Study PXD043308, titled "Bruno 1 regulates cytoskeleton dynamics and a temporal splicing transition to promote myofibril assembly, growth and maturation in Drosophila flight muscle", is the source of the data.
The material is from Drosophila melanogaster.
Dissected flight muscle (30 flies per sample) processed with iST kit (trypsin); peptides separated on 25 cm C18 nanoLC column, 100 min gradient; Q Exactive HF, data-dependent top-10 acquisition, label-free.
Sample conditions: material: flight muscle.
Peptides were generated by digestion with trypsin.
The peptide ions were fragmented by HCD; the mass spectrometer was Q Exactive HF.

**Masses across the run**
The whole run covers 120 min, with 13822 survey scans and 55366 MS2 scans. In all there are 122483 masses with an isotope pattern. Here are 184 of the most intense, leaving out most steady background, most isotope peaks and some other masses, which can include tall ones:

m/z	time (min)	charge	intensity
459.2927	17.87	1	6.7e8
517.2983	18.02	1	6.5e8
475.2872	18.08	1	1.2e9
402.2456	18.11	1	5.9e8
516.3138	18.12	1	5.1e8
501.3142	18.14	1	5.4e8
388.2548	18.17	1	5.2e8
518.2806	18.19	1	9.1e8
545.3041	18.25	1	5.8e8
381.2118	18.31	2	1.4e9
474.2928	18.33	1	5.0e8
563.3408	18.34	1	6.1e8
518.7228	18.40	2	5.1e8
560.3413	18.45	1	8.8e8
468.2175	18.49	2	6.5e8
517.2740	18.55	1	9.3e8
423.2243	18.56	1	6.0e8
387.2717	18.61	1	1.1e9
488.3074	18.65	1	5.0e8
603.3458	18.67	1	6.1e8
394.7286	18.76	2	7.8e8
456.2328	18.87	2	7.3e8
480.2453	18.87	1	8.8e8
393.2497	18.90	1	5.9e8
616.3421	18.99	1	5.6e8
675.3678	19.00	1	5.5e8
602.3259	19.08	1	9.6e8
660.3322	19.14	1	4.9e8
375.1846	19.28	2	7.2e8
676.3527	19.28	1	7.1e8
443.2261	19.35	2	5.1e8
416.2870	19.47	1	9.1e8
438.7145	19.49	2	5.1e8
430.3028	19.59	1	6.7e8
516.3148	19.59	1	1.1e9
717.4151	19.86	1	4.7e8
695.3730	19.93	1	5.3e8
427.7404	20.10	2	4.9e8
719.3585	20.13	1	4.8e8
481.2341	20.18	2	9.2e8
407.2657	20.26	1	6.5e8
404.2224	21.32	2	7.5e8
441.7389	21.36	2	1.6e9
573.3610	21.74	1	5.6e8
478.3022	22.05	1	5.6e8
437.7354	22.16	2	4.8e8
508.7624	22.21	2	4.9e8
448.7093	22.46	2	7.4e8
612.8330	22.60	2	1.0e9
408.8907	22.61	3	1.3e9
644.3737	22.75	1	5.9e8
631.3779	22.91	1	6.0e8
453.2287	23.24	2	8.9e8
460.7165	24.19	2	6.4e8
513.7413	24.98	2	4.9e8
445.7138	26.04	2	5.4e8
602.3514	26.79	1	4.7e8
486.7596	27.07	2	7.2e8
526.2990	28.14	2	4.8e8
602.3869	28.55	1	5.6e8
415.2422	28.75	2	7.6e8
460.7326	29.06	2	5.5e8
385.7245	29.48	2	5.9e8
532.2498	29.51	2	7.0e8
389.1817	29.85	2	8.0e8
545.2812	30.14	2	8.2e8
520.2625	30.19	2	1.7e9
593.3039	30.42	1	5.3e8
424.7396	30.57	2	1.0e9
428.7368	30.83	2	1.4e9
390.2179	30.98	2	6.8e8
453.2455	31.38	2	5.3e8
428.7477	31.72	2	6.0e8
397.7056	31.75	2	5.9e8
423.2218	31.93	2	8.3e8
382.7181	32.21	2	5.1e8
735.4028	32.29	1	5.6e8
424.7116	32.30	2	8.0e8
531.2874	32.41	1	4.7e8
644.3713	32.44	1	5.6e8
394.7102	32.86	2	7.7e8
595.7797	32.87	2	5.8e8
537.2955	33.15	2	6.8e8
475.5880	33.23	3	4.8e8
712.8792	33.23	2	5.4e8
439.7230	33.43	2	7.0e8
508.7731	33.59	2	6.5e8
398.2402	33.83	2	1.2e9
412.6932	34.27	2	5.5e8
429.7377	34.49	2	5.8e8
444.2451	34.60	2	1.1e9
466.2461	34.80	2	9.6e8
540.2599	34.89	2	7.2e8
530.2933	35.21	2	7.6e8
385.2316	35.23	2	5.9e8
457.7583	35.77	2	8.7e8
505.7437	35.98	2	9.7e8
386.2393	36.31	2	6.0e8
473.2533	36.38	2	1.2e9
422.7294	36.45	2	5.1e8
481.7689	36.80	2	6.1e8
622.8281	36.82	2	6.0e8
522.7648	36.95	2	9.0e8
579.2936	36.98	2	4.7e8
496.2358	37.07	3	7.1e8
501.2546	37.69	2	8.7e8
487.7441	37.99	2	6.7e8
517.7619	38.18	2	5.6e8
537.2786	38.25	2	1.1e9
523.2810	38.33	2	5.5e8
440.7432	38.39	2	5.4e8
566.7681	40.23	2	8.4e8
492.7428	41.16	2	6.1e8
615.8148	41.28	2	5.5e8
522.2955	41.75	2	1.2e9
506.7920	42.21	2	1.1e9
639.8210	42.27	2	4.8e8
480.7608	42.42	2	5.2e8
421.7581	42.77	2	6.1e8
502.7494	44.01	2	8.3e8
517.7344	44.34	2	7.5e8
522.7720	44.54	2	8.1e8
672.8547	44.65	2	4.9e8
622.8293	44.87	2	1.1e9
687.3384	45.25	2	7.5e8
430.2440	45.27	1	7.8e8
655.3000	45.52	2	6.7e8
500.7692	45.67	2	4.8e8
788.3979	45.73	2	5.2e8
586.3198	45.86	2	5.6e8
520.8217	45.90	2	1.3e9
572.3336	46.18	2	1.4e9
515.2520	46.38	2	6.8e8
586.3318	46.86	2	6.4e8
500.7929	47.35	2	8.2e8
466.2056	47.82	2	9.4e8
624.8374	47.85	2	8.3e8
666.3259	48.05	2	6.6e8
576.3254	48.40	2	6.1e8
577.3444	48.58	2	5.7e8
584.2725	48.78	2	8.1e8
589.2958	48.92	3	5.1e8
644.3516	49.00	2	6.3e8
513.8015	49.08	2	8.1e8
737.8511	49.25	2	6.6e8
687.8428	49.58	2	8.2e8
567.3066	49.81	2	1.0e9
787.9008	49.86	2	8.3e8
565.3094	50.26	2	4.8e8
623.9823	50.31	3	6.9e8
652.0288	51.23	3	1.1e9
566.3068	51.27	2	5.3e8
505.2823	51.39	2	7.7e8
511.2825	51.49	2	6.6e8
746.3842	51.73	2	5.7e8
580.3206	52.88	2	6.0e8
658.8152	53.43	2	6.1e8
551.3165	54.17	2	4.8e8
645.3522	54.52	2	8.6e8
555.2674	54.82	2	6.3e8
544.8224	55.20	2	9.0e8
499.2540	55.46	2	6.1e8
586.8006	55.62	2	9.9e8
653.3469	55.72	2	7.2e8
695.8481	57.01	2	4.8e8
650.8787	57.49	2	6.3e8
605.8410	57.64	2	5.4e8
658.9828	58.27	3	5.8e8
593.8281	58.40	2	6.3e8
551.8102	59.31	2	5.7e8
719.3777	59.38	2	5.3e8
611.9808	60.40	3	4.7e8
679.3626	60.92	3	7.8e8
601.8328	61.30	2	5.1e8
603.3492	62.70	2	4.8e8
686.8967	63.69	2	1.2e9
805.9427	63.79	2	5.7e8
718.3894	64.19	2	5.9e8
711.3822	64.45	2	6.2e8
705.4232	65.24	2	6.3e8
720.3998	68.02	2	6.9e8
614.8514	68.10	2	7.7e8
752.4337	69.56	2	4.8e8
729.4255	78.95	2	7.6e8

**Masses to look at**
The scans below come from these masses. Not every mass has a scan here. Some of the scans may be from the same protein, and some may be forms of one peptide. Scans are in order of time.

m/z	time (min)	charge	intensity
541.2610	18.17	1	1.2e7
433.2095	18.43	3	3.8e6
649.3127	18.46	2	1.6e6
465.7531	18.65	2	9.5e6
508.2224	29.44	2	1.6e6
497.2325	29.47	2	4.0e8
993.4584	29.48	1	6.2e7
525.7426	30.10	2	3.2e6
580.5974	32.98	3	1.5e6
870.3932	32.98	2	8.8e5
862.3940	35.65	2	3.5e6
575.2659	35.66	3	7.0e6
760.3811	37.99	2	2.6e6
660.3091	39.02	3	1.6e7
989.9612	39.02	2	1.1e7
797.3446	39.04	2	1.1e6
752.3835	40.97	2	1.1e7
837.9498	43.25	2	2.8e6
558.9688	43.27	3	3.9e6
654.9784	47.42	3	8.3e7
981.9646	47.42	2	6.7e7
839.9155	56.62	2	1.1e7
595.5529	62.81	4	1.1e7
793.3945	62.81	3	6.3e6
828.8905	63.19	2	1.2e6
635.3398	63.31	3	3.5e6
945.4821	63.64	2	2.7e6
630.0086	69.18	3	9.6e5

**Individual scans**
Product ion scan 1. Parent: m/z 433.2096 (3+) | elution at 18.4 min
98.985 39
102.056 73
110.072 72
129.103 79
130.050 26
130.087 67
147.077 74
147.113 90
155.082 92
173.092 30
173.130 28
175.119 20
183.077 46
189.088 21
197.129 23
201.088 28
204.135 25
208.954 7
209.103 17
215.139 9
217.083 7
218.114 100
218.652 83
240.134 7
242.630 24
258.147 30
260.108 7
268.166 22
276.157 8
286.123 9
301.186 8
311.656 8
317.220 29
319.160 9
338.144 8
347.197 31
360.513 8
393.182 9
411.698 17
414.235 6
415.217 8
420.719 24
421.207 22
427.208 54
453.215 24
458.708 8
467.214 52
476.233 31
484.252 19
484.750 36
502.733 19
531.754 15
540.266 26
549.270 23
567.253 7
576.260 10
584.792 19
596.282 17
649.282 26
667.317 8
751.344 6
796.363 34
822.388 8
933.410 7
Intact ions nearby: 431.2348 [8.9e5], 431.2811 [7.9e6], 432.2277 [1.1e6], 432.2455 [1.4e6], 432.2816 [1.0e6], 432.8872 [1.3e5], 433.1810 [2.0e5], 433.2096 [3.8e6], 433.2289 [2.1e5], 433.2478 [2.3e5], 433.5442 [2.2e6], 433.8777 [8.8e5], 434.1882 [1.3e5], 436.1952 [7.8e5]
Matched peaks:
m/z 147.11: y1+
m/z 276.16: y2+
m/z 347.20: y3+
m/z 484.25: y4+
m/z 242.63: y4++
m/z 420.72: y7++
m/z 484.75: y8++
m/z 549.27: y9++
m/z 584.79: y10++
m/z 201.09: b2+
m/z 576.26: b10++
m/z 129.10: y1-H2O+
m/z 130.09: y1-NH3+
m/z 258.15: y2-H2O+
m/z 476.23: y8-NH3++
m/z 540.27: y9-H2O++
m/z 183.08: b2-H2O+
m/z 596.28: b5-H2O+
m/z 667.32: b6-H2O+
m/z 796.36: b7-H2O+
m/z 467.21: b8-H2O++
m/z 502.73: b9-H2O++
m/z 567.25: b10-H2O++
m/z 102.06: a1+
m/z 173.09: a2+
m/z 427.21: p-H2O+++
m/z 209.10: HA internal
m/z 338.14: AEH internal
m/z 110.07: immonium H
What it could be:
- EAEQRAEHAEK, probability 99%

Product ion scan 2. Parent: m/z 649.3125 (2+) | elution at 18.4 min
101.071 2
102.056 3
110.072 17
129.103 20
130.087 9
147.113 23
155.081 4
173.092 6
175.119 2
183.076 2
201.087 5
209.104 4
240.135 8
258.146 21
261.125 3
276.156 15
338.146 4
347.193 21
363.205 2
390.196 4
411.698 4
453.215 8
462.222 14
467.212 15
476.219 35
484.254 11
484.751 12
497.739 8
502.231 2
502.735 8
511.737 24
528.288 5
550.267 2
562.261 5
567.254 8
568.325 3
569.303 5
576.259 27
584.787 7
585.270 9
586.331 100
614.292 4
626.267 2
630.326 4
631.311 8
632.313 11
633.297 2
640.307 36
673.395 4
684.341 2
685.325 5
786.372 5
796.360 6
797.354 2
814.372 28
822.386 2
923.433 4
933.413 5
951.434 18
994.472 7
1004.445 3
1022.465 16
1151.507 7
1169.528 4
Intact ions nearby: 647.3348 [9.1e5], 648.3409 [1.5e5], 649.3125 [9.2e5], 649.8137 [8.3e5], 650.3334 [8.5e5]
Same neutral mass as scan 1, at another charge and at about the same time. The peaks in common include that scan's b2+, b10++, y1+, y2+, y3+, y4+, y8++ and y10++.
Matched peaks:
m/z 147.11: y1+
m/z 276.16: y2+
m/z 347.19: y3+
m/z 484.25: y4+
m/z 484.75: y8++
m/z 584.79: y10++
m/z 201.09: b2+
m/z 614.29: b5+
m/z 685.33: b6+
m/z 814.37: b7+
m/z 951.43: b8+
m/z 476.22: b8++
m/z 1022.47: b9+
m/z 511.74: b9++
m/z 1151.51: b10+
m/z 576.26: b10++
m/z 129.10: y1-H2O+
m/z 130.09: y1-NH3+
m/z 258.15: y2-H2O+
m/z 183.08: b2-H2O+
m/z 796.36: b7-H2O+
m/z 933.41: b8-H2O+
m/z 467.21: b8-H2O++
m/z 502.74: b9-H2O++
m/z 567.25: b10-H2O++
m/z 102.06: a1+
m/z 173.09: a2+
m/z 786.37: a7+
m/z 923.43: a8+
m/z 994.47: a9+
m/z 640.31: p-H2O++
m/z 209.10: HA internal
m/z 338.15: AEH internal
m/z 101.07: immonium Q
m/z 110.07: immonium H
What it could be:
- EAEQRAEHAEK, probability 99%

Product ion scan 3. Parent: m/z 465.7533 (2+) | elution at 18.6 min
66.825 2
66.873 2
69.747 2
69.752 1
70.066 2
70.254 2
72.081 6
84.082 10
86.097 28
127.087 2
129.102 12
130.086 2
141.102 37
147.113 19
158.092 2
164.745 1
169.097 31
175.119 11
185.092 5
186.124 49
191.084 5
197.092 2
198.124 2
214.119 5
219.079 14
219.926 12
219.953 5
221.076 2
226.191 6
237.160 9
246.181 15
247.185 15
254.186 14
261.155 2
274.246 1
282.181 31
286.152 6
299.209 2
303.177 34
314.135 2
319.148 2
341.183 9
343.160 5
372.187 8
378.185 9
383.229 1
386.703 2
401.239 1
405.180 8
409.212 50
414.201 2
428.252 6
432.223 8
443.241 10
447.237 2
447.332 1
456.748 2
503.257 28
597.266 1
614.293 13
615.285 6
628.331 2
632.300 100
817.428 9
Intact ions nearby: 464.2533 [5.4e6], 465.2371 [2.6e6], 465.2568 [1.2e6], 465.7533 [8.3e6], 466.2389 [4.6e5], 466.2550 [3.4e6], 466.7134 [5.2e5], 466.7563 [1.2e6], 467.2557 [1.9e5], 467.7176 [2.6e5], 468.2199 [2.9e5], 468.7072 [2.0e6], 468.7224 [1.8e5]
Matched peaks:
m/z 175.12: y1+
m/z 303.18: y2+
m/z 432.22: y3+
m/z 503.26: y4+
m/z 632.30: y5+
m/z 409.21: y6++
m/z 299.21: b2+
m/z 428.25: b3+
m/z 628.33: b5+
m/z 158.09: y1-NH3+
m/z 286.15: y2-NH3+
m/z 614.29: y5-H2O+
m/z 282.18: b2-NH3+
m/z 456.75: p-H2O++
m/z 86.10: immonium L/I
What it could be:
- LK(+57.02)EAEQR, probability 90%

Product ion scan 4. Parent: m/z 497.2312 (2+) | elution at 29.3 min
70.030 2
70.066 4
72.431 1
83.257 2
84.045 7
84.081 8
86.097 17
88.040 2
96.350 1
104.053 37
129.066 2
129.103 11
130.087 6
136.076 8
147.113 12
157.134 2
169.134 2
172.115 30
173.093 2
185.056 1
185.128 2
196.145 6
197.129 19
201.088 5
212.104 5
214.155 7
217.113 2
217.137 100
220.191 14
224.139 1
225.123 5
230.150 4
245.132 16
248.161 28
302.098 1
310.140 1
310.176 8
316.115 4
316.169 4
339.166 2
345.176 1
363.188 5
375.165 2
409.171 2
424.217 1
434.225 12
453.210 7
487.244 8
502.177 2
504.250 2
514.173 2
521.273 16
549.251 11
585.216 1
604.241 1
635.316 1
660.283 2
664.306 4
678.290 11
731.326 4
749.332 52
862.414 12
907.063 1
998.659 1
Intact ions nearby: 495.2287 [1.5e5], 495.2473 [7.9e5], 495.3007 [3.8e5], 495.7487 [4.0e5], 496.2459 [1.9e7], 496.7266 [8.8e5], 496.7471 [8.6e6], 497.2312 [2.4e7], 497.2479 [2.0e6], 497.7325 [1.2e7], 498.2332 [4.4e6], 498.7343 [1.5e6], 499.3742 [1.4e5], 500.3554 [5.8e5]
Matched peaks:
m/z 147.11: y1+
m/z 248.16: y2+
m/z 363.19: y3+
m/z 434.23: y4+
m/z 549.25: y5+
m/z 678.29: y6+
m/z 749.33: y7+
m/z 375.17: y7++
m/z 862.41: y8+
m/z 245.13: b2+
m/z 316.17: b3+
m/z 129.10: y1-H2O+
m/z 130.09: y1-NH3+
m/z 230.15: y2-H2O+
m/z 345.18: y3-H2O+
m/z 660.28: y6-H2O+
m/z 731.33: y7-H2O+
m/z 217.14: a2+
m/z 157.13: LA-CO internal
m/z 173.09: AE-CO internal
m/z 185.13: LA internal
m/z 201.09: AE internal
m/z 302.10: DAD internal
m/z 316.12: AED internal
m/z 84.05: immonium E-H2O
m/z 84.08: immonium K-NH3
m/z 86.10: immonium L/I
m/z 88.04: immonium D
m/z 104.05: immonium M
What it could be:
- MLAEDADTK, probability 99%

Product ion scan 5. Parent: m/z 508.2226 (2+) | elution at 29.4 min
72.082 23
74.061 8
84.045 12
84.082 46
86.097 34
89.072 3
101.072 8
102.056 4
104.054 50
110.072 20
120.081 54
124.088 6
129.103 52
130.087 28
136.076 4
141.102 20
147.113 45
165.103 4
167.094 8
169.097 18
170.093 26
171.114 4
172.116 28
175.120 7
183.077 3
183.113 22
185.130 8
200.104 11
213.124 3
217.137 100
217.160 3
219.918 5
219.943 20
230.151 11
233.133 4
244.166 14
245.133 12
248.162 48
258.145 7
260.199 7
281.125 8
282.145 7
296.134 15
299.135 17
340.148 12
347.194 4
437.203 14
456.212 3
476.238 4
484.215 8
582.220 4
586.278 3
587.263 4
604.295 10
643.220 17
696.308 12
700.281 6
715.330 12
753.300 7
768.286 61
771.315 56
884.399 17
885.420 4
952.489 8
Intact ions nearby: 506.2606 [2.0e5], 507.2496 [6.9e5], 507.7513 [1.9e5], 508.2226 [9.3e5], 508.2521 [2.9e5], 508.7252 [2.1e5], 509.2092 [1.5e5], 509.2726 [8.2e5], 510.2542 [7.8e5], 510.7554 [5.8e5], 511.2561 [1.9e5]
Against scan 4, this peptide measures about 21.98 Da heavier. Shared peaks include scan 4's b2+, y1+ and y2+. Shifted by that mass: scan 4's y4+ to 456.21, y6+ to 700.28, y7+ to 771.32, y8+ to 884.40.
Matched peaks:
m/z 147.11: y1+
m/z 248.16: y2+
m/z 456.21: y4+
m/z 700.28: y6+
m/z 771.32: y7+
m/z 884.40: y8+
m/z 245.13: b2+
m/z 768.29: b7+
m/z 129.10: y1-H2O+
m/z 130.09: y1-NH3+
m/z 230.15: y2-H2O+
m/z 753.30: y7-H2O+
m/z 217.14: a2+
m/z 185.13: LA internal
m/z 74.06: immonium T
m/z 84.05: immonium E-H2O
m/z 84.08: immonium K-NH3
m/z 86.10: immonium L/I
m/z 102.06: immonium E
m/z 104.05: immonium M
What it could be:
- MLAEDADTK with a sodium ion in place of a proton (+21.982 Da) (unlocalised), probability 90%

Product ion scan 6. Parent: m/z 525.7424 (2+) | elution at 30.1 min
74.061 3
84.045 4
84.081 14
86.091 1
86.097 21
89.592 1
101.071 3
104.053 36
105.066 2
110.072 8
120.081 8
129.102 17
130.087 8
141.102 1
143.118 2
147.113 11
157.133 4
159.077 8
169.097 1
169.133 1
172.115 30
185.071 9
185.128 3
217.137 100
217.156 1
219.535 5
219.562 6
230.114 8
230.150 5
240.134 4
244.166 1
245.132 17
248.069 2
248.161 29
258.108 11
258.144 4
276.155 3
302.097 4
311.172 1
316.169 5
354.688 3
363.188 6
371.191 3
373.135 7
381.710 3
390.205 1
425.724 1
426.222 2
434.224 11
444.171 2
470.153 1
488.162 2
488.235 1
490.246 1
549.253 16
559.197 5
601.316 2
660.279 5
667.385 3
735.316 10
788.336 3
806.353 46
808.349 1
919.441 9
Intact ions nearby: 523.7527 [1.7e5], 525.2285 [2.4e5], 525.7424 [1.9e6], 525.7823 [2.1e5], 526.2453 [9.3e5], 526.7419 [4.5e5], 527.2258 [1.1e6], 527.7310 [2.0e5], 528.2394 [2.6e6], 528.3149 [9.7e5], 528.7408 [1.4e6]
Against scan 4, this peptide measures about 57.02 Da heavier. Shared peaks include scan 4's b2+, b3+, y1+, y2+, y3+, y4+ and y5+. Moved by the same mass: scan 4's y6+ to 735.32, y7+ to 806.35, y8+ to 919.44.
Matched peaks:
m/z 147.11: y1+
m/z 248.16: y2+
m/z 363.19: y3+
m/z 434.22: y4+
m/z 549.25: y5+
m/z 735.32: y6+
m/z 806.35: y7+
m/z 919.44: y8+
m/z 245.13: b2+
m/z 316.17: b3+
m/z 129.10: y1-H2O+
m/z 130.09: y1-NH3+
m/z 230.15: y2-H2O+
m/z 788.34: y7-H2O+
m/z 217.14: a2+
m/z 157.13: LA-CO internal
m/z 185.13: LA internal
m/z 230.11: AE(+57.02)-CO internal
m/z 258.11: AE(+57.02) internal
m/z 302.10: E(+57.02)D internal
m/z 371.19: LAE(+57.02) internal
m/z 373.14: AE(+57.02)D internal
m/z 444.17: AE(+57.02)DA internal
m/z 488.16: E(+57.02)DAD internal
m/z 74.06: immonium T
m/z 84.08: immonium K-NH3
m/z 86.10: immonium L/I
m/z 104.05: immonium M
What it could be:
- MLAE(+57.02)DADTK, probability 75%

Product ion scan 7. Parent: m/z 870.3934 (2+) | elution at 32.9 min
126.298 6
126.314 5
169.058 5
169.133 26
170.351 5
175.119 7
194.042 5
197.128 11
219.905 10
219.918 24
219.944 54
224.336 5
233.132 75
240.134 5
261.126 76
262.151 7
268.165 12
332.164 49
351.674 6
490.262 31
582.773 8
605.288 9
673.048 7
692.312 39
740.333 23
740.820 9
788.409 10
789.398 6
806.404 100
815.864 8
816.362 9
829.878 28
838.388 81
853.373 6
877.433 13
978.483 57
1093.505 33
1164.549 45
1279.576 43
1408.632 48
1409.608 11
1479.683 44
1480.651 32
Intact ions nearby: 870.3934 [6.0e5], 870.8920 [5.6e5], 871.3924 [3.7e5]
Matched peaks:
m/z 175.12: y1+
m/z 262.15: y2+
m/z 490.26: y4+
m/z 605.29: y5+
m/z 692.31: y6+
m/z 877.43: y7+
m/z 978.48: y8+
m/z 1093.51: y9+
m/z 1164.55: y10+
m/z 582.77: y10++
m/z 1279.58: y11+
m/z 1408.63: y12+
m/z 740.33: y13++
m/z 261.13: b2+
m/z 332.16: b3+
m/z 197.13: b2-CH4SO+
m/z 268.17: b3-CH4SO+
m/z 233.13: a2+
m/z 838.39: p-CH4SO++
What it could be:
- M(+15.99)LAEDADTK(+57.02)SDEVSR, probability 90%

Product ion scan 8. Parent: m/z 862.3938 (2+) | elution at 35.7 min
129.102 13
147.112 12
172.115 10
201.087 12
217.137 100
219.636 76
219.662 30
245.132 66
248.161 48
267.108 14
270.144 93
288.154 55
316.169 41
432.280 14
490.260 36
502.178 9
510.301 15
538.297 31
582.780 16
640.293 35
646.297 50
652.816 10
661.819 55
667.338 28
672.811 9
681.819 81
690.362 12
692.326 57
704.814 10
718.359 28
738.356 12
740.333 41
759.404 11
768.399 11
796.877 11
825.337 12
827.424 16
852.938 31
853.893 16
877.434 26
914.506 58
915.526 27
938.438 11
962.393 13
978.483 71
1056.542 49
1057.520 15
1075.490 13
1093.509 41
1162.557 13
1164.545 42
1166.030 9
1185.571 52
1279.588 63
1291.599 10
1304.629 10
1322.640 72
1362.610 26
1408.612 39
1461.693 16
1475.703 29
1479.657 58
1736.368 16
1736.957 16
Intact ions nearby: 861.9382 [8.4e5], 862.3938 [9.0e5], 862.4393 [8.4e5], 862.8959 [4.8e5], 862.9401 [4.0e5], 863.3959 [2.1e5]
Compared with scan 7, the neutral mass is about 16.00 Da lighter. The peaks in common include scan 7's y7+, y8+, y9+, y10+, y10++, y11+, y12+ and y13++. Shifted by that mass: that scan's b2+ to 245.13, b3+ to 316.17.
Matched peaks:
m/z 490.26: y4+
m/z 692.33: y6+
m/z 877.43: y7+
m/z 978.48: y8+
m/z 1093.51: y9+
m/z 1164.55: y10+
m/z 582.78: y10++
m/z 1279.59: y11+
m/z 640.29: y11++
m/z 1408.61: y12+
m/z 704.81: y12++
m/z 1479.66: y13+
m/z 740.33: y13++
m/z 796.88: y14++
m/z 245.13: b2+
m/z 316.17: b3+
m/z 1075.49: y9-H2O+
m/z 217.14: a2+
m/z 853.89: p-NH3++
What it could be:
- MLAEDADTK(+57.02)SDEVSR, probability 90%

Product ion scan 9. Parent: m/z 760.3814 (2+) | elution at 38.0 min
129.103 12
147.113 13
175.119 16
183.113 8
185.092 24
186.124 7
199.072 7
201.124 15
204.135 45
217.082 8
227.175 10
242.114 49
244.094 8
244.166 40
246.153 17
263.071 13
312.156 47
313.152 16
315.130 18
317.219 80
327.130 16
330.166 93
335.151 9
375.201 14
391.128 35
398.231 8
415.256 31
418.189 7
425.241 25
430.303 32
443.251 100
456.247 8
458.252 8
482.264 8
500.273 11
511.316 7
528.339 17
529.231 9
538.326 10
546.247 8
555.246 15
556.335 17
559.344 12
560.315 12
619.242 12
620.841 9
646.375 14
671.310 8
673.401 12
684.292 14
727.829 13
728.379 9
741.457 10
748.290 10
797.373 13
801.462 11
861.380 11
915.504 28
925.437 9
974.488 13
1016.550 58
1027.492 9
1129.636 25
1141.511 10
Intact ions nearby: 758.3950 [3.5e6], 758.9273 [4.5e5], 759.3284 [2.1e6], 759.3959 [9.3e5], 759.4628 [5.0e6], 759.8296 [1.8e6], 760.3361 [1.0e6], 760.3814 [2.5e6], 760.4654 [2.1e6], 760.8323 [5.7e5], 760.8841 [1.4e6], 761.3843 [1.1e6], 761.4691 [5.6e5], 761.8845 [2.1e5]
Matched peaks:
m/z 175.12: y1+
m/z 246.15: y2+
m/z 375.20: y3+
m/z 560.32: y4+
m/z 673.40: y5+
m/z 801.46: y6+
m/z 915.50: y7+
m/z 458.25: y7++
m/z 1016.55: y8+
m/z 1129.64: y9+
m/z 263.07: b2+
m/z 391.13: b3+
m/z 500.27: y8-NH3++
m/z 620.84: y10-NH3++
m/z 199.07: b2-CH4SO+
m/z 327.13: b3-CH4SO+
m/z 728.38: p-CH4SO++
What it could be:
- M(+15.99)DQLTNQLK(+57.02)EAR, probability 75%

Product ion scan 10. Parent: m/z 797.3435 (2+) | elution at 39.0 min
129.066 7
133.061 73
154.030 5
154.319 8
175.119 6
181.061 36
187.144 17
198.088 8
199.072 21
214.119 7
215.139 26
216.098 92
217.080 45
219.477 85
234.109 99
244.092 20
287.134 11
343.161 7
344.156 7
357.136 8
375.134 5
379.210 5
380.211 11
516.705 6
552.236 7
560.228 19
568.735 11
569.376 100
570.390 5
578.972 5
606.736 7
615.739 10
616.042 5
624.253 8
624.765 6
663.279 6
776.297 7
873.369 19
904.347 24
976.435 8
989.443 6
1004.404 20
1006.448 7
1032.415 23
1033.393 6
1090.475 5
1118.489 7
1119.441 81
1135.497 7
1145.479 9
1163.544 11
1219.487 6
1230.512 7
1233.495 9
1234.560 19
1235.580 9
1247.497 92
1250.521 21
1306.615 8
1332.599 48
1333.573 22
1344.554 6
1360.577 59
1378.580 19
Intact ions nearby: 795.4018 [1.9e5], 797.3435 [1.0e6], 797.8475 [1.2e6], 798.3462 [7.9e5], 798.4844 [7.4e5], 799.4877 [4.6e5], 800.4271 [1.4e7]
Matched peaks:
m/z 133.06: y1+
m/z 234.11: y2+
m/z 1006.45: y8+
m/z 1135.50: y9+
m/z 1250.52: y10+
m/z 1378.58: y11+
m/z 216.10: b2+
m/z 344.16: b3+
m/z 873.37: b7+
m/z 1004.40: b8+
m/z 1119.44: b9+
m/z 560.23: b9++
m/z 1247.50: b10+
m/z 624.25: b10++
m/z 1360.58: b11+
m/z 217.08: y2-NH3+
m/z 989.44: y8-NH3+
m/z 1118.49: y9-NH3+
m/z 1233.50: y10-NH3+
m/z 198.09: b2-H2O+
m/z 199.07: b2-NH3+
m/z 615.74: b10-NH3++
m/z 187.14: LT-CO internal
m/z 215.14: LT internal
m/z 244.09: QD internal
m/z 375.13: MDQ internal
What it could be:
- SQQDEERMDQLTN, probability 99%

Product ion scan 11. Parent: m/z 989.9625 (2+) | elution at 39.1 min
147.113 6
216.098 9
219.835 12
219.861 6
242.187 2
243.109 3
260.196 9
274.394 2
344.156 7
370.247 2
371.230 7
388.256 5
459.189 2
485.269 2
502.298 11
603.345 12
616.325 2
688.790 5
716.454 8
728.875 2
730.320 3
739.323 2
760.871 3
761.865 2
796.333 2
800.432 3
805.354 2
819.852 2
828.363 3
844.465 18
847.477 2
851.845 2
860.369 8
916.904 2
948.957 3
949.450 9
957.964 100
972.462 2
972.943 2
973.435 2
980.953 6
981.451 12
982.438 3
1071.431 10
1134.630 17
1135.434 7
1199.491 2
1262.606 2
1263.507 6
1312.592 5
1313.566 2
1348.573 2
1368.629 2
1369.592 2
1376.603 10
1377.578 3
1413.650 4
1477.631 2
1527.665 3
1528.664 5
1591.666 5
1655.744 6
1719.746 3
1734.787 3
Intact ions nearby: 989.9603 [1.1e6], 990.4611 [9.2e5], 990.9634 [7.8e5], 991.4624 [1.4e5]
Matched peaks:
m/z 147.11: y1+
m/z 260.20: y2+
m/z 388.26: y3+
m/z 502.30: y4+
m/z 603.35: y5+
m/z 760.87: y12++
m/z 216.10: b2+
m/z 344.16: b3+
m/z 459.19: b4+
m/z 1135.43: b9+
m/z 1263.51: b10+
m/z 688.79: b11++
m/z 1477.63: b12+
m/z 739.32: b12++
m/z 1591.67: b13+
m/z 796.33: b13++
m/z 1719.75: b14+
m/z 860.37: b14++
m/z 916.90: b15++
m/z 242.19: y2-H2O+
m/z 370.25: y3-H2O+
m/z 371.23: y3-NH3+
m/z 485.27: y4-NH3+
m/z 728.88: y12-CH4SO++
m/z 1071.43: b9-CH4SO+
m/z 1199.49: b10-CH4SO+
m/z 730.32: b12-H2O++
m/z 1527.67: b13-CH4SO+
m/z 851.85: b14-NH3++
m/z 957.96: p-CH4SO++
m/z 980.95: p-H2O++
m/z 981.45: p-NH3++
m/z 1528.66: b13-CH4SO+ M+1
What it could be:
- SQQDEERM(+15.99)DQLTNQLK, probability 99%

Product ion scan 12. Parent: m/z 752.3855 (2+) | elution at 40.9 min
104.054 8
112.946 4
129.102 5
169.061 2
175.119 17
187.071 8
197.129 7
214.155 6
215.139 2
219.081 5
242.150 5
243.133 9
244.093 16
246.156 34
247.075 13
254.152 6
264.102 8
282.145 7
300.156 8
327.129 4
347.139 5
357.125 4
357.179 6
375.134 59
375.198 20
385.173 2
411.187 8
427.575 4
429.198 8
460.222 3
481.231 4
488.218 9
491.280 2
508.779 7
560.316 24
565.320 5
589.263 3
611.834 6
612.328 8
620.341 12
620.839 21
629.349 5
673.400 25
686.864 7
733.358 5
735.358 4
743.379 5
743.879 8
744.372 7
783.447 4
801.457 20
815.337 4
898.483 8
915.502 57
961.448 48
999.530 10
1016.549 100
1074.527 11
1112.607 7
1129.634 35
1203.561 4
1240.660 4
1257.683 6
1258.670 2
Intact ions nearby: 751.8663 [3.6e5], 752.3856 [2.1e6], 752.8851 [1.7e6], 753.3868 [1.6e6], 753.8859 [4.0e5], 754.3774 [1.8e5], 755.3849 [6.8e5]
Matched peaks:
m/z 175.12: y1+
m/z 246.16: y2+
m/z 375.20: y3+
m/z 560.32: y4+
m/z 673.40: y5+
m/z 801.46: y6+
m/z 915.50: y7+
m/z 1016.55: y8+
m/z 508.78: y8++
m/z 1129.63: y9+
m/z 565.32: y9++
m/z 1257.68: y10+
m/z 629.35: y10++
m/z 686.86: y11++
m/z 247.08: b2+
m/z 375.13: b3+
m/z 488.22: b4+
m/z 589.26: b5+
m/z 783.45: y6-H2O+
m/z 898.48: y7-NH3+
m/z 999.53: y8-NH3+
m/z 1112.61: y9-NH3+
m/z 1240.66: y10-NH3+
m/z 620.34: y10-H2O++
m/z 620.84: y10-NH3++
m/z 357.13: b3-H2O+
m/z 219.08: a2+
m/z 347.14: a3+
m/z 460.22: a4+
m/z 743.38: p-H2O++
m/z 197.13: LT-H2O internal
m/z 214.16: QL-CO internal
m/z 215.14: LT internal
m/z 242.15: QL internal
m/z 244.09: DQ internal
m/z 357.18: DQL internal
m/z 104.05: immonium M
m/z 743.88: p-H2O++ M+1
What it could be:
- MDQLTNQLK(+57.02)EAR, probability 75%

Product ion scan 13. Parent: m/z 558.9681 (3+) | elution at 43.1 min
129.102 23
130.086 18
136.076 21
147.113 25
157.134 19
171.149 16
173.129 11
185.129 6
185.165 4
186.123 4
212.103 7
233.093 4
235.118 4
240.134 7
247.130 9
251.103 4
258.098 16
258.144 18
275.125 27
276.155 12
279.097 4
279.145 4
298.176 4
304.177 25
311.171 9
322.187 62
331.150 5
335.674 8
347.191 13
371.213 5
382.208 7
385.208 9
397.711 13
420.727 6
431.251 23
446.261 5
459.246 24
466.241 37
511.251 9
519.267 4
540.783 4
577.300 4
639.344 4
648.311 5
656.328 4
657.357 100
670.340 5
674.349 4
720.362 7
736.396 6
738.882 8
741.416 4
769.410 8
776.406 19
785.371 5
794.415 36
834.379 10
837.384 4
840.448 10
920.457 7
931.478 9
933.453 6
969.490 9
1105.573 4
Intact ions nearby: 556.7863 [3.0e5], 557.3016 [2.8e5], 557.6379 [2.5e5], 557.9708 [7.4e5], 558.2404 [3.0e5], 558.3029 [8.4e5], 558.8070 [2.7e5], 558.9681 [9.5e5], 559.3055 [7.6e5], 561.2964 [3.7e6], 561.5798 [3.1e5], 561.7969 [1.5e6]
Matched peaks:
m/z 147.11: y1+
m/z 276.16: y2+
m/z 920.46: y8+
m/z 1105.57: y9+
m/z 738.88: y13++
m/z 129.10: y1-H2O+
m/z 130.09: y1-NH3+
m/z 258.14: y2-H2O+
m/z 171.15: a2+
What it could be:
- VVGNSLK(+57.02)SLEVSEEK, probability 40%

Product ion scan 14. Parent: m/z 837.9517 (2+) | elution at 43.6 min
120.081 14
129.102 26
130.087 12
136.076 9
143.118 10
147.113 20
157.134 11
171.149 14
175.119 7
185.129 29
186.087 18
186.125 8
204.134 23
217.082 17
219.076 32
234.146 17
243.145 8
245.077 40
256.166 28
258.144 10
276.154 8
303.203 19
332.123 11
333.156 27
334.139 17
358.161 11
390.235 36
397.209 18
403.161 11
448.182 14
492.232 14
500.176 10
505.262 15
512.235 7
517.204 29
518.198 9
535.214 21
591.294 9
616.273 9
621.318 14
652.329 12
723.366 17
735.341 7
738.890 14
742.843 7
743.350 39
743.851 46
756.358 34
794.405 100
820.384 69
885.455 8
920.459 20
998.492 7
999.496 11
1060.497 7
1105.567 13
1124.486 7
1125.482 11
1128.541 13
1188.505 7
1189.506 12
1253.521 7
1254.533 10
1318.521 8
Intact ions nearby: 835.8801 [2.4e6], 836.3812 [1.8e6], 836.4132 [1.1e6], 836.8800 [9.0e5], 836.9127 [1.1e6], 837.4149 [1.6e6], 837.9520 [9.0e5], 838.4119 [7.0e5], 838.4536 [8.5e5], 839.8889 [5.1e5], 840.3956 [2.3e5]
Matched peaks:
m/z 147.11: y1+
m/z 276.15: y2+
m/z 492.23: y4+
m/z 591.29: y5+
m/z 920.46: y8+
m/z 1105.57: y9+
m/z 738.89: y13++
m/z 256.17: b3+
m/z 129.10: y1-H2O+
m/z 130.09: y1-NH3+
m/z 258.14: y2-H2O+
m/z 171.15: a2+
What it could be:
- VVGNSLK(+57.02)SLEVSEEK, probability 40%

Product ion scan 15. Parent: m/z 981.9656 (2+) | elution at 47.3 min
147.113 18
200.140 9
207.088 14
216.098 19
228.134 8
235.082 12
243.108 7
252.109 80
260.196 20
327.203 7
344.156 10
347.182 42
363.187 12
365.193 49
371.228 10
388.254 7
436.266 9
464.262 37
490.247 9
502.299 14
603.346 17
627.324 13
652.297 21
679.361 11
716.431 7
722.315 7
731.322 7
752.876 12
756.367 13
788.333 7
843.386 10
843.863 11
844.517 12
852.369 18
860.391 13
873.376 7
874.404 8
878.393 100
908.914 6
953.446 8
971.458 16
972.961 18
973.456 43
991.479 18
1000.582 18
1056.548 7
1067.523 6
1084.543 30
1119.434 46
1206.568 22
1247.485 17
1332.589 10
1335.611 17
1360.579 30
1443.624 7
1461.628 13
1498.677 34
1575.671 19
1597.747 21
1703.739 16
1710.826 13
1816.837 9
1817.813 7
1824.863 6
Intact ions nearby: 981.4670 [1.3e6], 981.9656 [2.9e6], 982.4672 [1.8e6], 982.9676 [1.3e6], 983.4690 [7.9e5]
Against scan 11, the neutral mass is about 15.99 Da lighter. Recurring here: scan 11's b2+, b3+, y1+, y2+, y3+, y4+ and y5+. Moved by the same mass, divided by the ion's charge: scan 11's b9+ to 1119.43, b12+ to 1461.63, b12++ to 731.32, b13+ to 1575.67, b13++ to 788.33.
Matched peaks:
m/z 147.11: y1+
m/z 260.20: y2+
m/z 388.25: y3+
m/z 502.30: y4+
m/z 603.35: y5+
m/z 716.43: y6+
m/z 752.88: y12++
m/z 216.10: b2+
m/z 344.16: b3+
m/z 873.38: b7+
m/z 1119.43: b9+
m/z 1247.49: b10+
m/z 1360.58: b11+
m/z 1461.63: b12+
m/z 731.32: b12++
m/z 1575.67: b13+
m/z 788.33: b13++
m/z 1703.74: b14+
m/z 852.37: b14++
m/z 908.91: b15++
m/z 371.23: y3-NH3+
m/z 1443.62: b12-H2O+
m/z 722.32: b12-H2O++
m/z 843.86: b14-NH3++
m/z 1332.59: a11+
m/z 972.96: p-H2O++
m/z 973.46: p-NH3++
What it could be:
- SQQDEERMDQLTNQLK, probability 99%
Another precursor seems to contribute: HNIVYESQLPEGMTSEK (2+, m/z 981.47): b2+ 252.11, y3+ 363.19, b3+ 365.19, b4+ 464.26, b5+ 627.32, y6+ 652.30, b6+ 756.37, y8+ 878.39, b8+ 971.46, y9+ 991.48, b9+ 1084.54, y11+ 1206.57, y12+ 1335.61, y13+ 1498.68, y14+ 1597.75, y15+ 1710.83, y16+ 1824.86

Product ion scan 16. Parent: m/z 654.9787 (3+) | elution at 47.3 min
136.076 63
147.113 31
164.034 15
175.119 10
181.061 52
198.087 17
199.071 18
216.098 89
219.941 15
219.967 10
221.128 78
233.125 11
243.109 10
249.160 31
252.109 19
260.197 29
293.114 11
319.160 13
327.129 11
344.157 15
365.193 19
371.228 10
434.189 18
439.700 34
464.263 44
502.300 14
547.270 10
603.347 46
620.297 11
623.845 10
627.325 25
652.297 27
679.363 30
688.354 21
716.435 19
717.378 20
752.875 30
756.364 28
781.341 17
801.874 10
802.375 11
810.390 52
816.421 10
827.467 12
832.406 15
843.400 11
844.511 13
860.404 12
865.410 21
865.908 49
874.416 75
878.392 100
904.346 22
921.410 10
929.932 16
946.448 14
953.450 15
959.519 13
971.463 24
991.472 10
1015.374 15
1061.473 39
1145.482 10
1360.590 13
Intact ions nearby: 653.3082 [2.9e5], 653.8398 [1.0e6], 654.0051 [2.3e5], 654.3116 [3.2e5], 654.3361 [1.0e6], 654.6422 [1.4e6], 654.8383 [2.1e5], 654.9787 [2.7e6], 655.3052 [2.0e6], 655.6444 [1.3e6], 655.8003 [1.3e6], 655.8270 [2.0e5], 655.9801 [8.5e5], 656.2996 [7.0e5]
The same neutral mass as scan 15, at another charge and at about the same time. Shared peaks include that scan's b3+, b11+, y1+, y2+, y4+, y5+, y6+ and y12++.
Matched peaks:
m/z 147.11: y1+
m/z 260.20: y2+
m/z 502.30: y4+
m/z 603.35: y5+
m/z 716.44: y6+
m/z 959.52: y8+
m/z 688.35: y11++
m/z 752.88: y12++
m/z 810.39: y13++
m/z 874.42: y14++
m/z 216.10: b2+
m/z 344.16: b3+
m/z 1360.59: b11+
m/z 371.23: y3-NH3+
m/z 827.47: y7-NH3+
m/z 801.87: y13-NH3++
m/z 865.41: y14-H2O++
m/z 865.91: y14-NH3++
m/z 929.93: y15-NH3++
m/z 198.09: b2-H2O+
m/z 199.07: b2-NH3+
m/z 327.13: b3-NH3+
m/z 802.38: y13-NH3++ M+1
What it could be:
- SQQDEERMDQLTNQLK, probability 99%
Another precursor seems to contribute: TFDNDGLIDGDK (2+, m/z 655.30): y3+ 319.16, y4+ 434.19, y5+ 547.27, y7+ 717.38, y8+ 832.41, y9+ 946.45, y10+ 1061.47

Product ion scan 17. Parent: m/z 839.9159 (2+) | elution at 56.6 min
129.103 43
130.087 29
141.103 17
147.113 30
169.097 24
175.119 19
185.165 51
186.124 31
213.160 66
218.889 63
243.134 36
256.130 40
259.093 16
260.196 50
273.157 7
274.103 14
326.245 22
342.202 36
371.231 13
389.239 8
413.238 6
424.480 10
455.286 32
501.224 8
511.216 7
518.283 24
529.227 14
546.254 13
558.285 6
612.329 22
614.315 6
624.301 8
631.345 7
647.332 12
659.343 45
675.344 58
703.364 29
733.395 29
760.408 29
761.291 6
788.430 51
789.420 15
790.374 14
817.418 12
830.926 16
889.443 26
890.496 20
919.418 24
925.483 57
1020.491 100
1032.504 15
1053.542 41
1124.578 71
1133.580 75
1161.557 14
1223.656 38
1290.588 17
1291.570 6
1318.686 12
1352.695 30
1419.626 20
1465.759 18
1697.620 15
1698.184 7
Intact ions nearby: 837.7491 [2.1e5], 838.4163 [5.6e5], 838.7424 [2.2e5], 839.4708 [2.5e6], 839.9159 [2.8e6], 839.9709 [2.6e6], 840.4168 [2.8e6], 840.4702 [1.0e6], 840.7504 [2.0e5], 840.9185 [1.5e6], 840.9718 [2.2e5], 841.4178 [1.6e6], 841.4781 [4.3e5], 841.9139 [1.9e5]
Matched peaks:
m/z 147.11: y1+
m/z 260.20: y2+
m/z 389.24: y3+
m/z 518.28: y4+
m/z 647.33: y5+
m/z 760.41: y6+
m/z 889.44: y7+
m/z 1020.49: y8+
m/z 1133.58: y9+
m/z 1318.69: y10+
m/z 703.36: y11++
m/z 274.10: b3+
m/z 546.25: b5+
m/z 659.34: b6+
m/z 790.37: b7+
m/z 919.42: b8+
m/z 1032.50: b9+
m/z 1161.56: b10+
m/z 1290.59: b11+
m/z 1419.63: b12+
m/z 129.10: y1-H2O+
m/z 130.09: y1-NH3+
m/z 371.23: y3-H2O+
m/z 558.29: y9-H2O++
m/z 529.23: b5-NH3+
m/z 631.35: a6+
What it could be:
- SGESK(+57.02)IMELEEELK, probability 75%

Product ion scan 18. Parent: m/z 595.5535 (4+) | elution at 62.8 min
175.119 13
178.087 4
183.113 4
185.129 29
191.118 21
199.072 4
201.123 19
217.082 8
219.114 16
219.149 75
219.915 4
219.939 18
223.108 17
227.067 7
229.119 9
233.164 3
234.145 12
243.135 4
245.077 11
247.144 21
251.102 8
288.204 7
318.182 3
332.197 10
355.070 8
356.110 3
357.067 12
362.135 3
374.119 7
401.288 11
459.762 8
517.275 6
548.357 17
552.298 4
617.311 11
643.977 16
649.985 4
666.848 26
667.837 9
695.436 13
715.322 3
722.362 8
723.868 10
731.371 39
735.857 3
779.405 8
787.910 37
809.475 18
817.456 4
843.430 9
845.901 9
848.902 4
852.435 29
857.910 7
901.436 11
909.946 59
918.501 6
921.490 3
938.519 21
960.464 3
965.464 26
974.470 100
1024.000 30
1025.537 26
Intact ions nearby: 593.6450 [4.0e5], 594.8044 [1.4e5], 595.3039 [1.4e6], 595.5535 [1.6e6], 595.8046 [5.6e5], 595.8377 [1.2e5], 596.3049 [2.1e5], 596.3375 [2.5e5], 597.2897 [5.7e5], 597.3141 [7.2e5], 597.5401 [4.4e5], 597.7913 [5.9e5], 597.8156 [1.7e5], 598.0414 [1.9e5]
Matched peaks:
m/z 234.15: y2+
m/z 918.50: y8+
m/z 459.76: y8++
m/z 517.28: y9++
m/z 617.31: y11++
m/z 666.85: y12++
m/z 731.37: y13++
m/z 787.91: y14++
m/z 852.44: y15++
m/z 909.95: y16++
m/z 974.47: y17++
m/z 649.99: y17+++
m/z 1024.00: y18++
m/z 185.13: b2+
m/z 332.20: b3+
m/z 722.36: y13-H2O++
m/z 779.41: y14-NH3++
m/z 843.43: y15-H2O++
m/z 901.44: y16-NH3++
m/z 965.46: y17-H2O++
m/z 191.12: AF-CO internal
m/z 199.07: ES-H2O internal
m/z 201.12: VE-CO internal
m/z 217.08: ES internal
m/z 219.11: AF internal
m/z 219.15: FV-CO internal
m/z 227.07: ED-H2O internal
m/z 229.12: VE internal
m/z 243.14: EL internal
m/z 245.08: ED internal
m/z 247.14: FV internal
m/z 318.18: AFV internal
m/z 356.11: EDE-H2O internal
m/z 374.12: EDE internal
What it could be:
- LAFVEDELEVAEDRVRSGESK picked at isotope +1, probability 99%

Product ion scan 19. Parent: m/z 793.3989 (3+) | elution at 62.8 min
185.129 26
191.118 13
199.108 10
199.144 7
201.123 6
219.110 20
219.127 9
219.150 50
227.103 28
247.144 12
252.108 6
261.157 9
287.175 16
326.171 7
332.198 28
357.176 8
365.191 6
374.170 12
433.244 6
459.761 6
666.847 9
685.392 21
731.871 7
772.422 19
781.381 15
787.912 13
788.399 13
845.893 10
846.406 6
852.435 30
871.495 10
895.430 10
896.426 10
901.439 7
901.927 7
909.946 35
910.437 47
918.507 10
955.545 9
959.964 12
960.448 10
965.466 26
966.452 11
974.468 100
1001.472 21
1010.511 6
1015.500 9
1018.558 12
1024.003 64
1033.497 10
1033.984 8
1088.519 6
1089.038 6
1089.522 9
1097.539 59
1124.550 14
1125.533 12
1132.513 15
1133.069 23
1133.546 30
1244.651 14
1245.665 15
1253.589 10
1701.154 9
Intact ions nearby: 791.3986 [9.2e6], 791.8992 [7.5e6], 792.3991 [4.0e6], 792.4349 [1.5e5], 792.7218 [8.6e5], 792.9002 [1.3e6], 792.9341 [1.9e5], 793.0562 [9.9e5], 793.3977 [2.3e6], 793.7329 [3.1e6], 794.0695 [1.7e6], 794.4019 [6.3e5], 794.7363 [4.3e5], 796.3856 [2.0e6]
Matched peaks:
m/z 918.51: y8+
m/z 459.76: y8++
m/z 666.85: y12++
m/z 787.91: y14++
m/z 852.44: y15++
m/z 909.95: y16++
m/z 974.47: y17++
m/z 1024.00: y18++
m/z 1097.54: y19++
m/z 185.13: b2+
m/z 332.20: b3+
m/z 901.44: y16-NH3++
m/z 965.47: y17-H2O++
m/z 1124.55: y20-NH3++
m/z 219.15: FV-CO internal
m/z 247.14: FV internal
What it could be:
- LAFVEDELEVAEDRVRSGESK, probability 90%

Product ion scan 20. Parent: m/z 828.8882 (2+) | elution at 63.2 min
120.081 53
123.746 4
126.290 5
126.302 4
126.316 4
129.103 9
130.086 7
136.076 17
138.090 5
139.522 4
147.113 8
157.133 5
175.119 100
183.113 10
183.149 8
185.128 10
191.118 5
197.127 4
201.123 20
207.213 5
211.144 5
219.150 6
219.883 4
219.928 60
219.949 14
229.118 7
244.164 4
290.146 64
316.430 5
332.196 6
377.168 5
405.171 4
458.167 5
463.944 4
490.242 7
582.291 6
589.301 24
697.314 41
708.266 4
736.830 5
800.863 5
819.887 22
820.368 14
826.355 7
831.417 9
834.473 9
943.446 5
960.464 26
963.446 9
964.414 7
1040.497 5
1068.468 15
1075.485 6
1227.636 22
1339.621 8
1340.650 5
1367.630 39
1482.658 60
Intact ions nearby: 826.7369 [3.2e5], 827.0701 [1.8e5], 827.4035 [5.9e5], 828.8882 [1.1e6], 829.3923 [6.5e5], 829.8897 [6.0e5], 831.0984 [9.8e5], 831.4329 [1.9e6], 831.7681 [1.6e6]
Against scan 19, this peptide measures about 721.41 Da lighter. Recurring here: scan 19's b2+ and b3+. Moved by the same mass, divided by the ion's charge: scan 19's y19++ to 736.83 (y12++ here).
Matched peaks:
m/z 175.12: y1+
m/z 290.15: y2+
m/z 589.30: y5+
m/z 831.42: y7+
m/z 960.46: y8+
m/z 1075.49: y9+
m/z 736.83: y12++
m/z 185.13: b2+
m/z 332.20: b3+
m/z 582.29: b5+
m/z 697.31: b6+
m/z 826.36: b7+
m/z 1068.47: b9+
m/z 1367.63: b12+
m/z 1482.66: b13+
m/z 943.45: y8-NH3+
m/z 157.13: a2+
m/z 819.89: p-H2O++
m/z 820.37: p-NH3++
m/z 201.12: EV-CO internal
m/z 229.12: EV internal
m/z 120.08: immonium F
What it could be:
- LAFVEDELEVAEDR and a sodium ion in place of a proton (+21.982 Da), position not fixed by the fragments, probability 90%

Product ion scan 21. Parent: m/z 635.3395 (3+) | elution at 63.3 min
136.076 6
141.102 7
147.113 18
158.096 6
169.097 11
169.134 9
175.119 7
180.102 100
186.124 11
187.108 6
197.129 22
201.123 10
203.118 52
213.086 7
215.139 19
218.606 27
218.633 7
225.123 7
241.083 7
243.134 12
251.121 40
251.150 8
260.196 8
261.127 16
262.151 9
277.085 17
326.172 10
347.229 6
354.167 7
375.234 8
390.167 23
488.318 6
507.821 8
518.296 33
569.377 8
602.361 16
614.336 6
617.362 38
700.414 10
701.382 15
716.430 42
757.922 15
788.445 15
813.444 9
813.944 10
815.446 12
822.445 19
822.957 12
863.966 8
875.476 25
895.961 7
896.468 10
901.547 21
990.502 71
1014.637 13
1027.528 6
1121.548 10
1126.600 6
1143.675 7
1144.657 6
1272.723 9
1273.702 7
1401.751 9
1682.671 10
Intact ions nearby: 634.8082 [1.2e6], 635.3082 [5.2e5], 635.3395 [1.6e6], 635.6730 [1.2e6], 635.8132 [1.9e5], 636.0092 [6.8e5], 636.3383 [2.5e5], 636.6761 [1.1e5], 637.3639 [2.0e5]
Matched peaks:
m/z 147.11: y1+
m/z 260.20: y2+
m/z 347.23: y3+
m/z 518.30: y5+
m/z 617.36: y6+
m/z 716.43: y7+
m/z 901.55: y8+
m/z 1014.64: y9+
m/z 507.82: y9++
m/z 1143.68: y10+
m/z 1272.72: y11+
m/z 1401.75: y12+
m/z 701.38: y12++
m/z 757.92: y13++
m/z 822.45: y14++
m/z 895.96: y15++
m/z 261.13: b2+
m/z 390.17: b3+
m/z 813.44: y14-H2O++
m/z 813.94: y14-NH3++
m/z 863.97: y15-CH4SO++
m/z 197.13: b2-CH4SO+
m/z 326.17: b3-CH4SO+
m/z 896.47: y15++ M+1
What it could be:
- IM(+15.99)ELEEELK(+57.02)VVGNSLK, probability 90%

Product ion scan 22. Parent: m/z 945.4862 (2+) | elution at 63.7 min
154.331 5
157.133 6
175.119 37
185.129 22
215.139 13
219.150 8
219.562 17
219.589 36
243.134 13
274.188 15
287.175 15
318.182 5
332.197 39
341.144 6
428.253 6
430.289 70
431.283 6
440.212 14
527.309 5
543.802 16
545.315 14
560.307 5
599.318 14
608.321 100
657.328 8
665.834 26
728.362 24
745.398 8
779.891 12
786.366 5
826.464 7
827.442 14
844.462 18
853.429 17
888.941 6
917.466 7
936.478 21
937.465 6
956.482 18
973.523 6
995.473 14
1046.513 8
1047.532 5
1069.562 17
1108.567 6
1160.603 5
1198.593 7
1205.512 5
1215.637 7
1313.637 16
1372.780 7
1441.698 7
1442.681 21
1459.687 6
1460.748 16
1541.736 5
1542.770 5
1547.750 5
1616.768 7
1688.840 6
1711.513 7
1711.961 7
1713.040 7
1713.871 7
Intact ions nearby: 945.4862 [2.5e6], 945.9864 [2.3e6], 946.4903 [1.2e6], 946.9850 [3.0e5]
Compared with scan 19, the neutral mass is about 488.22 Da lighter. Shared peaks include that scan's b2+ and b3+. Shifted by that mass, divided by the ion's charge: that scan's y8+ to 430.29 (y3+ here), y14++ to 543.80 (y9++ here), y15++ to 608.32 (y10++ here), y16++ to 665.83 (y11++ here), y18++ to 779.89 (y13++ here).
Matched peaks:
m/z 175.12: y1+
m/z 274.19: y2+
m/z 430.29: y3+
m/z 545.32: y4+
m/z 745.40: y6+
m/z 844.46: y7+
m/z 973.52: y8+
m/z 543.80: y9++
m/z 1215.64: y10+
m/z 608.32: y10++
m/z 665.83: y11++
m/z 1459.69: y12+
m/z 779.89: y13++
m/z 853.43: y14++
m/z 888.94: y15++
m/z 185.13: b2+
m/z 332.20: b3+
m/z 560.31: b5+
m/z 917.47: b8+
m/z 1046.51: b9+
m/z 1616.77: b14+
m/z 527.31: y4-H2O+
m/z 728.36: y6-NH3+
m/z 826.46: y7-H2O+
m/z 827.44: y7-NH3+
m/z 956.48: y8-NH3+
m/z 1069.56: y9-NH3+
m/z 599.32: y10-H2O++
m/z 1313.64: y11-NH3+
m/z 1441.70: y12-H2O+
m/z 1541.74: y13-NH3+
m/z 1688.84: y14-NH3+
m/z 657.33: b6-H2O+
m/z 786.37: b7-H2O+
m/z 1198.59: b11-H2O+
m/z 1442.68: b13-H2O+
m/z 157.13: a2+
m/z 936.48: p-H2O++
m/z 215.14: EL-CO internal
m/z 243.13: EL internal
m/z 318.18: AFV internal
What it could be:
- LAFVEDELEVAEDRVR, probability 99%

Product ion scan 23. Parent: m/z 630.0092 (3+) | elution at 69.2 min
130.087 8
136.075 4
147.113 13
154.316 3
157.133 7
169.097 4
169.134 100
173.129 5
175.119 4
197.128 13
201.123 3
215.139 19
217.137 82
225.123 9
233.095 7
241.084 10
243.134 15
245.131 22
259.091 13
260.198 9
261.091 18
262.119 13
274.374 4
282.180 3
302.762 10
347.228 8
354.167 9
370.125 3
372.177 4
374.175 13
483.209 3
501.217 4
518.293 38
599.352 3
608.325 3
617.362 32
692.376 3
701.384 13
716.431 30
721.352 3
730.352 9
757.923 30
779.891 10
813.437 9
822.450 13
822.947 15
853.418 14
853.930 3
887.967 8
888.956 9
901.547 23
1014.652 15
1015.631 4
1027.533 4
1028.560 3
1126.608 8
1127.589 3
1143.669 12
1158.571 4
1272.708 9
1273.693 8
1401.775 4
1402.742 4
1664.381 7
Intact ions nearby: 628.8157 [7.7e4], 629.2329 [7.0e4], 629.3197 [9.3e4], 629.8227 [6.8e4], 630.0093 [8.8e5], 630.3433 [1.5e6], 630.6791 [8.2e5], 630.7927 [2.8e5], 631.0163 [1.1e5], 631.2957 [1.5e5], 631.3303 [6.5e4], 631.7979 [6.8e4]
Against scan 21, this peptide measures about 15.99 Da lighter. Shared peaks include that scan's y7+, y8+, y10+, y11+, y12+, y12++, y13++ and y14++. Shifted by that mass, divided by the ion's charge: scan 21's b2+ to 245.13, b3+ to 374.18, y15++ to 887.97.
Matched peaks:
m/z 147.11: y1+
m/z 260.20: y2+
m/z 347.23: y3+
m/z 518.29: y5+
m/z 617.36: y6+
m/z 716.43: y7+
m/z 901.55: y8+
m/z 1143.67: y10+
m/z 1272.71: y11+
m/z 1401.78: y12+
m/z 701.38: y12++
m/z 757.92: y13++
m/z 822.45: y14++
m/z 887.97: y15++
m/z 245.13: b2+
m/z 374.18: b3+
m/z 130.09: y1-NH3+
m/z 599.35: y6-H2O+
m/z 692.38: y12-H2O++
m/z 813.44: y14-H2O++
m/z 217.14: a2+
m/z 173.13: SL-CO internal
m/z 201.12: SL internal
m/z 215.14: EL-CO internal
m/z 225.12: EL-H2O internal
m/z 233.10: ME-CO internal
m/z 241.08: EE-H2O internal
m/z 243.13: EL internal
m/z 259.09: EE internal
m/z 261.09: ME internal
m/z 354.17: ELE-H2O internal
m/z 372.18: ELE internal
m/z 501.22: ELEE internal
m/z 822.95: y14++ M+1
What it could be:
- IMELEEELK(+57.02)VVGNSLK, probability 90%

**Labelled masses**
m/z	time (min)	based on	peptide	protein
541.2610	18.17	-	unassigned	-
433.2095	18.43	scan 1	EAEQRAEHAEK	Tm2
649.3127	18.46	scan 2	EAEQRAEHAEK	Tm2
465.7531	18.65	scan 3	LK(+57.02)EAEQR	Tm2
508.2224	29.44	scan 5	MLAEDADTK and a sodium ion in place of a proton (+21.982 Da), position not fixed by the fragments	Tm2
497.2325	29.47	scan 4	MLAEDADTK	Tm2
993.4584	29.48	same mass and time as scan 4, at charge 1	MLAEDADTK	Tm2
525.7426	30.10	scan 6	MLAE(+57.02)DADTK (uncertain)	Tm2, if the peptide is right
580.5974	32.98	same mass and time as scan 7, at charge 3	M(+15.99)LAEDADTK(+57.02)SDEVSR	Tm2
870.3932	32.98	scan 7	M(+15.99)LAEDADTK(+57.02)SDEVSR	Tm2
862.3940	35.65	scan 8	MLAEDADTK(+57.02)SDEVSR	Tm2
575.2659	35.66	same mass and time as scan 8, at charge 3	MLAEDADTK(+57.02)SDEVSR	Tm2
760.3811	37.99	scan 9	M(+15.99)DQLTNQLK(+57.02)EAR (uncertain)	Tm2, if the peptide is right
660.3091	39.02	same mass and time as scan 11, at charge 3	SQQDEERM(+15.99)DQLTNQLK	Tm2
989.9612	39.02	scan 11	SQQDEERM(+15.99)DQLTNQLK	Tm2
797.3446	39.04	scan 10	SQQDEERMDQLTN	Tm2
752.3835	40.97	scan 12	MDQLTNQLK(+57.02)EAR (uncertain)	Tm2, if the peptide is right
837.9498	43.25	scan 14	VVGNSLK(+57.02)SLEVSEEK (only a guess)	Tm2, if the peptide is right
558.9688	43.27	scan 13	VVGNSLK(+57.02)SLEVSEEK (only a guess)	Tm2, if the peptide is right
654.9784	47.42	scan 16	SQQDEERMDQLTNQLK	Tm2
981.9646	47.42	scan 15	SQQDEERMDQLTNQLK	Tm2
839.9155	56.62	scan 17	SGESK(+57.02)IMELEEELK (uncertain)	Tm2, if the peptide is right
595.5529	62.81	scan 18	LAFVEDELEVAEDRVRSGESK picked at isotope +1	Tm2
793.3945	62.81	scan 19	LAFVEDELEVAEDRVRSGESK	Tm2
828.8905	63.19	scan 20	LAFVEDELEVAEDR, carrying a sodium ion in place of a proton (+21.982 Da) at an undetermined site	Tm2
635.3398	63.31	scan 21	IM(+15.99)ELEEELK(+57.02)VVGNSLK	Tm2
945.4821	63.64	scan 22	LAFVEDELEVAEDRVR	Tm2
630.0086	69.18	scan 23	IMELEEELK(+57.02)VVGNSLK	Tm2

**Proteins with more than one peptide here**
- Scans 1, 2, 3, 4, 5, 7, 8, 10, 11, 15, 16, 18, 19, 20, 21, 22 and 23: 10 peptides of Tropomyosin-2 (Tm2, P09491). These scans cover residues 134-149, 153-167, 169-205 and 232-244 of its 284 residues. Scans 6, 9, 12, 13, 14 and 17 may belong here too.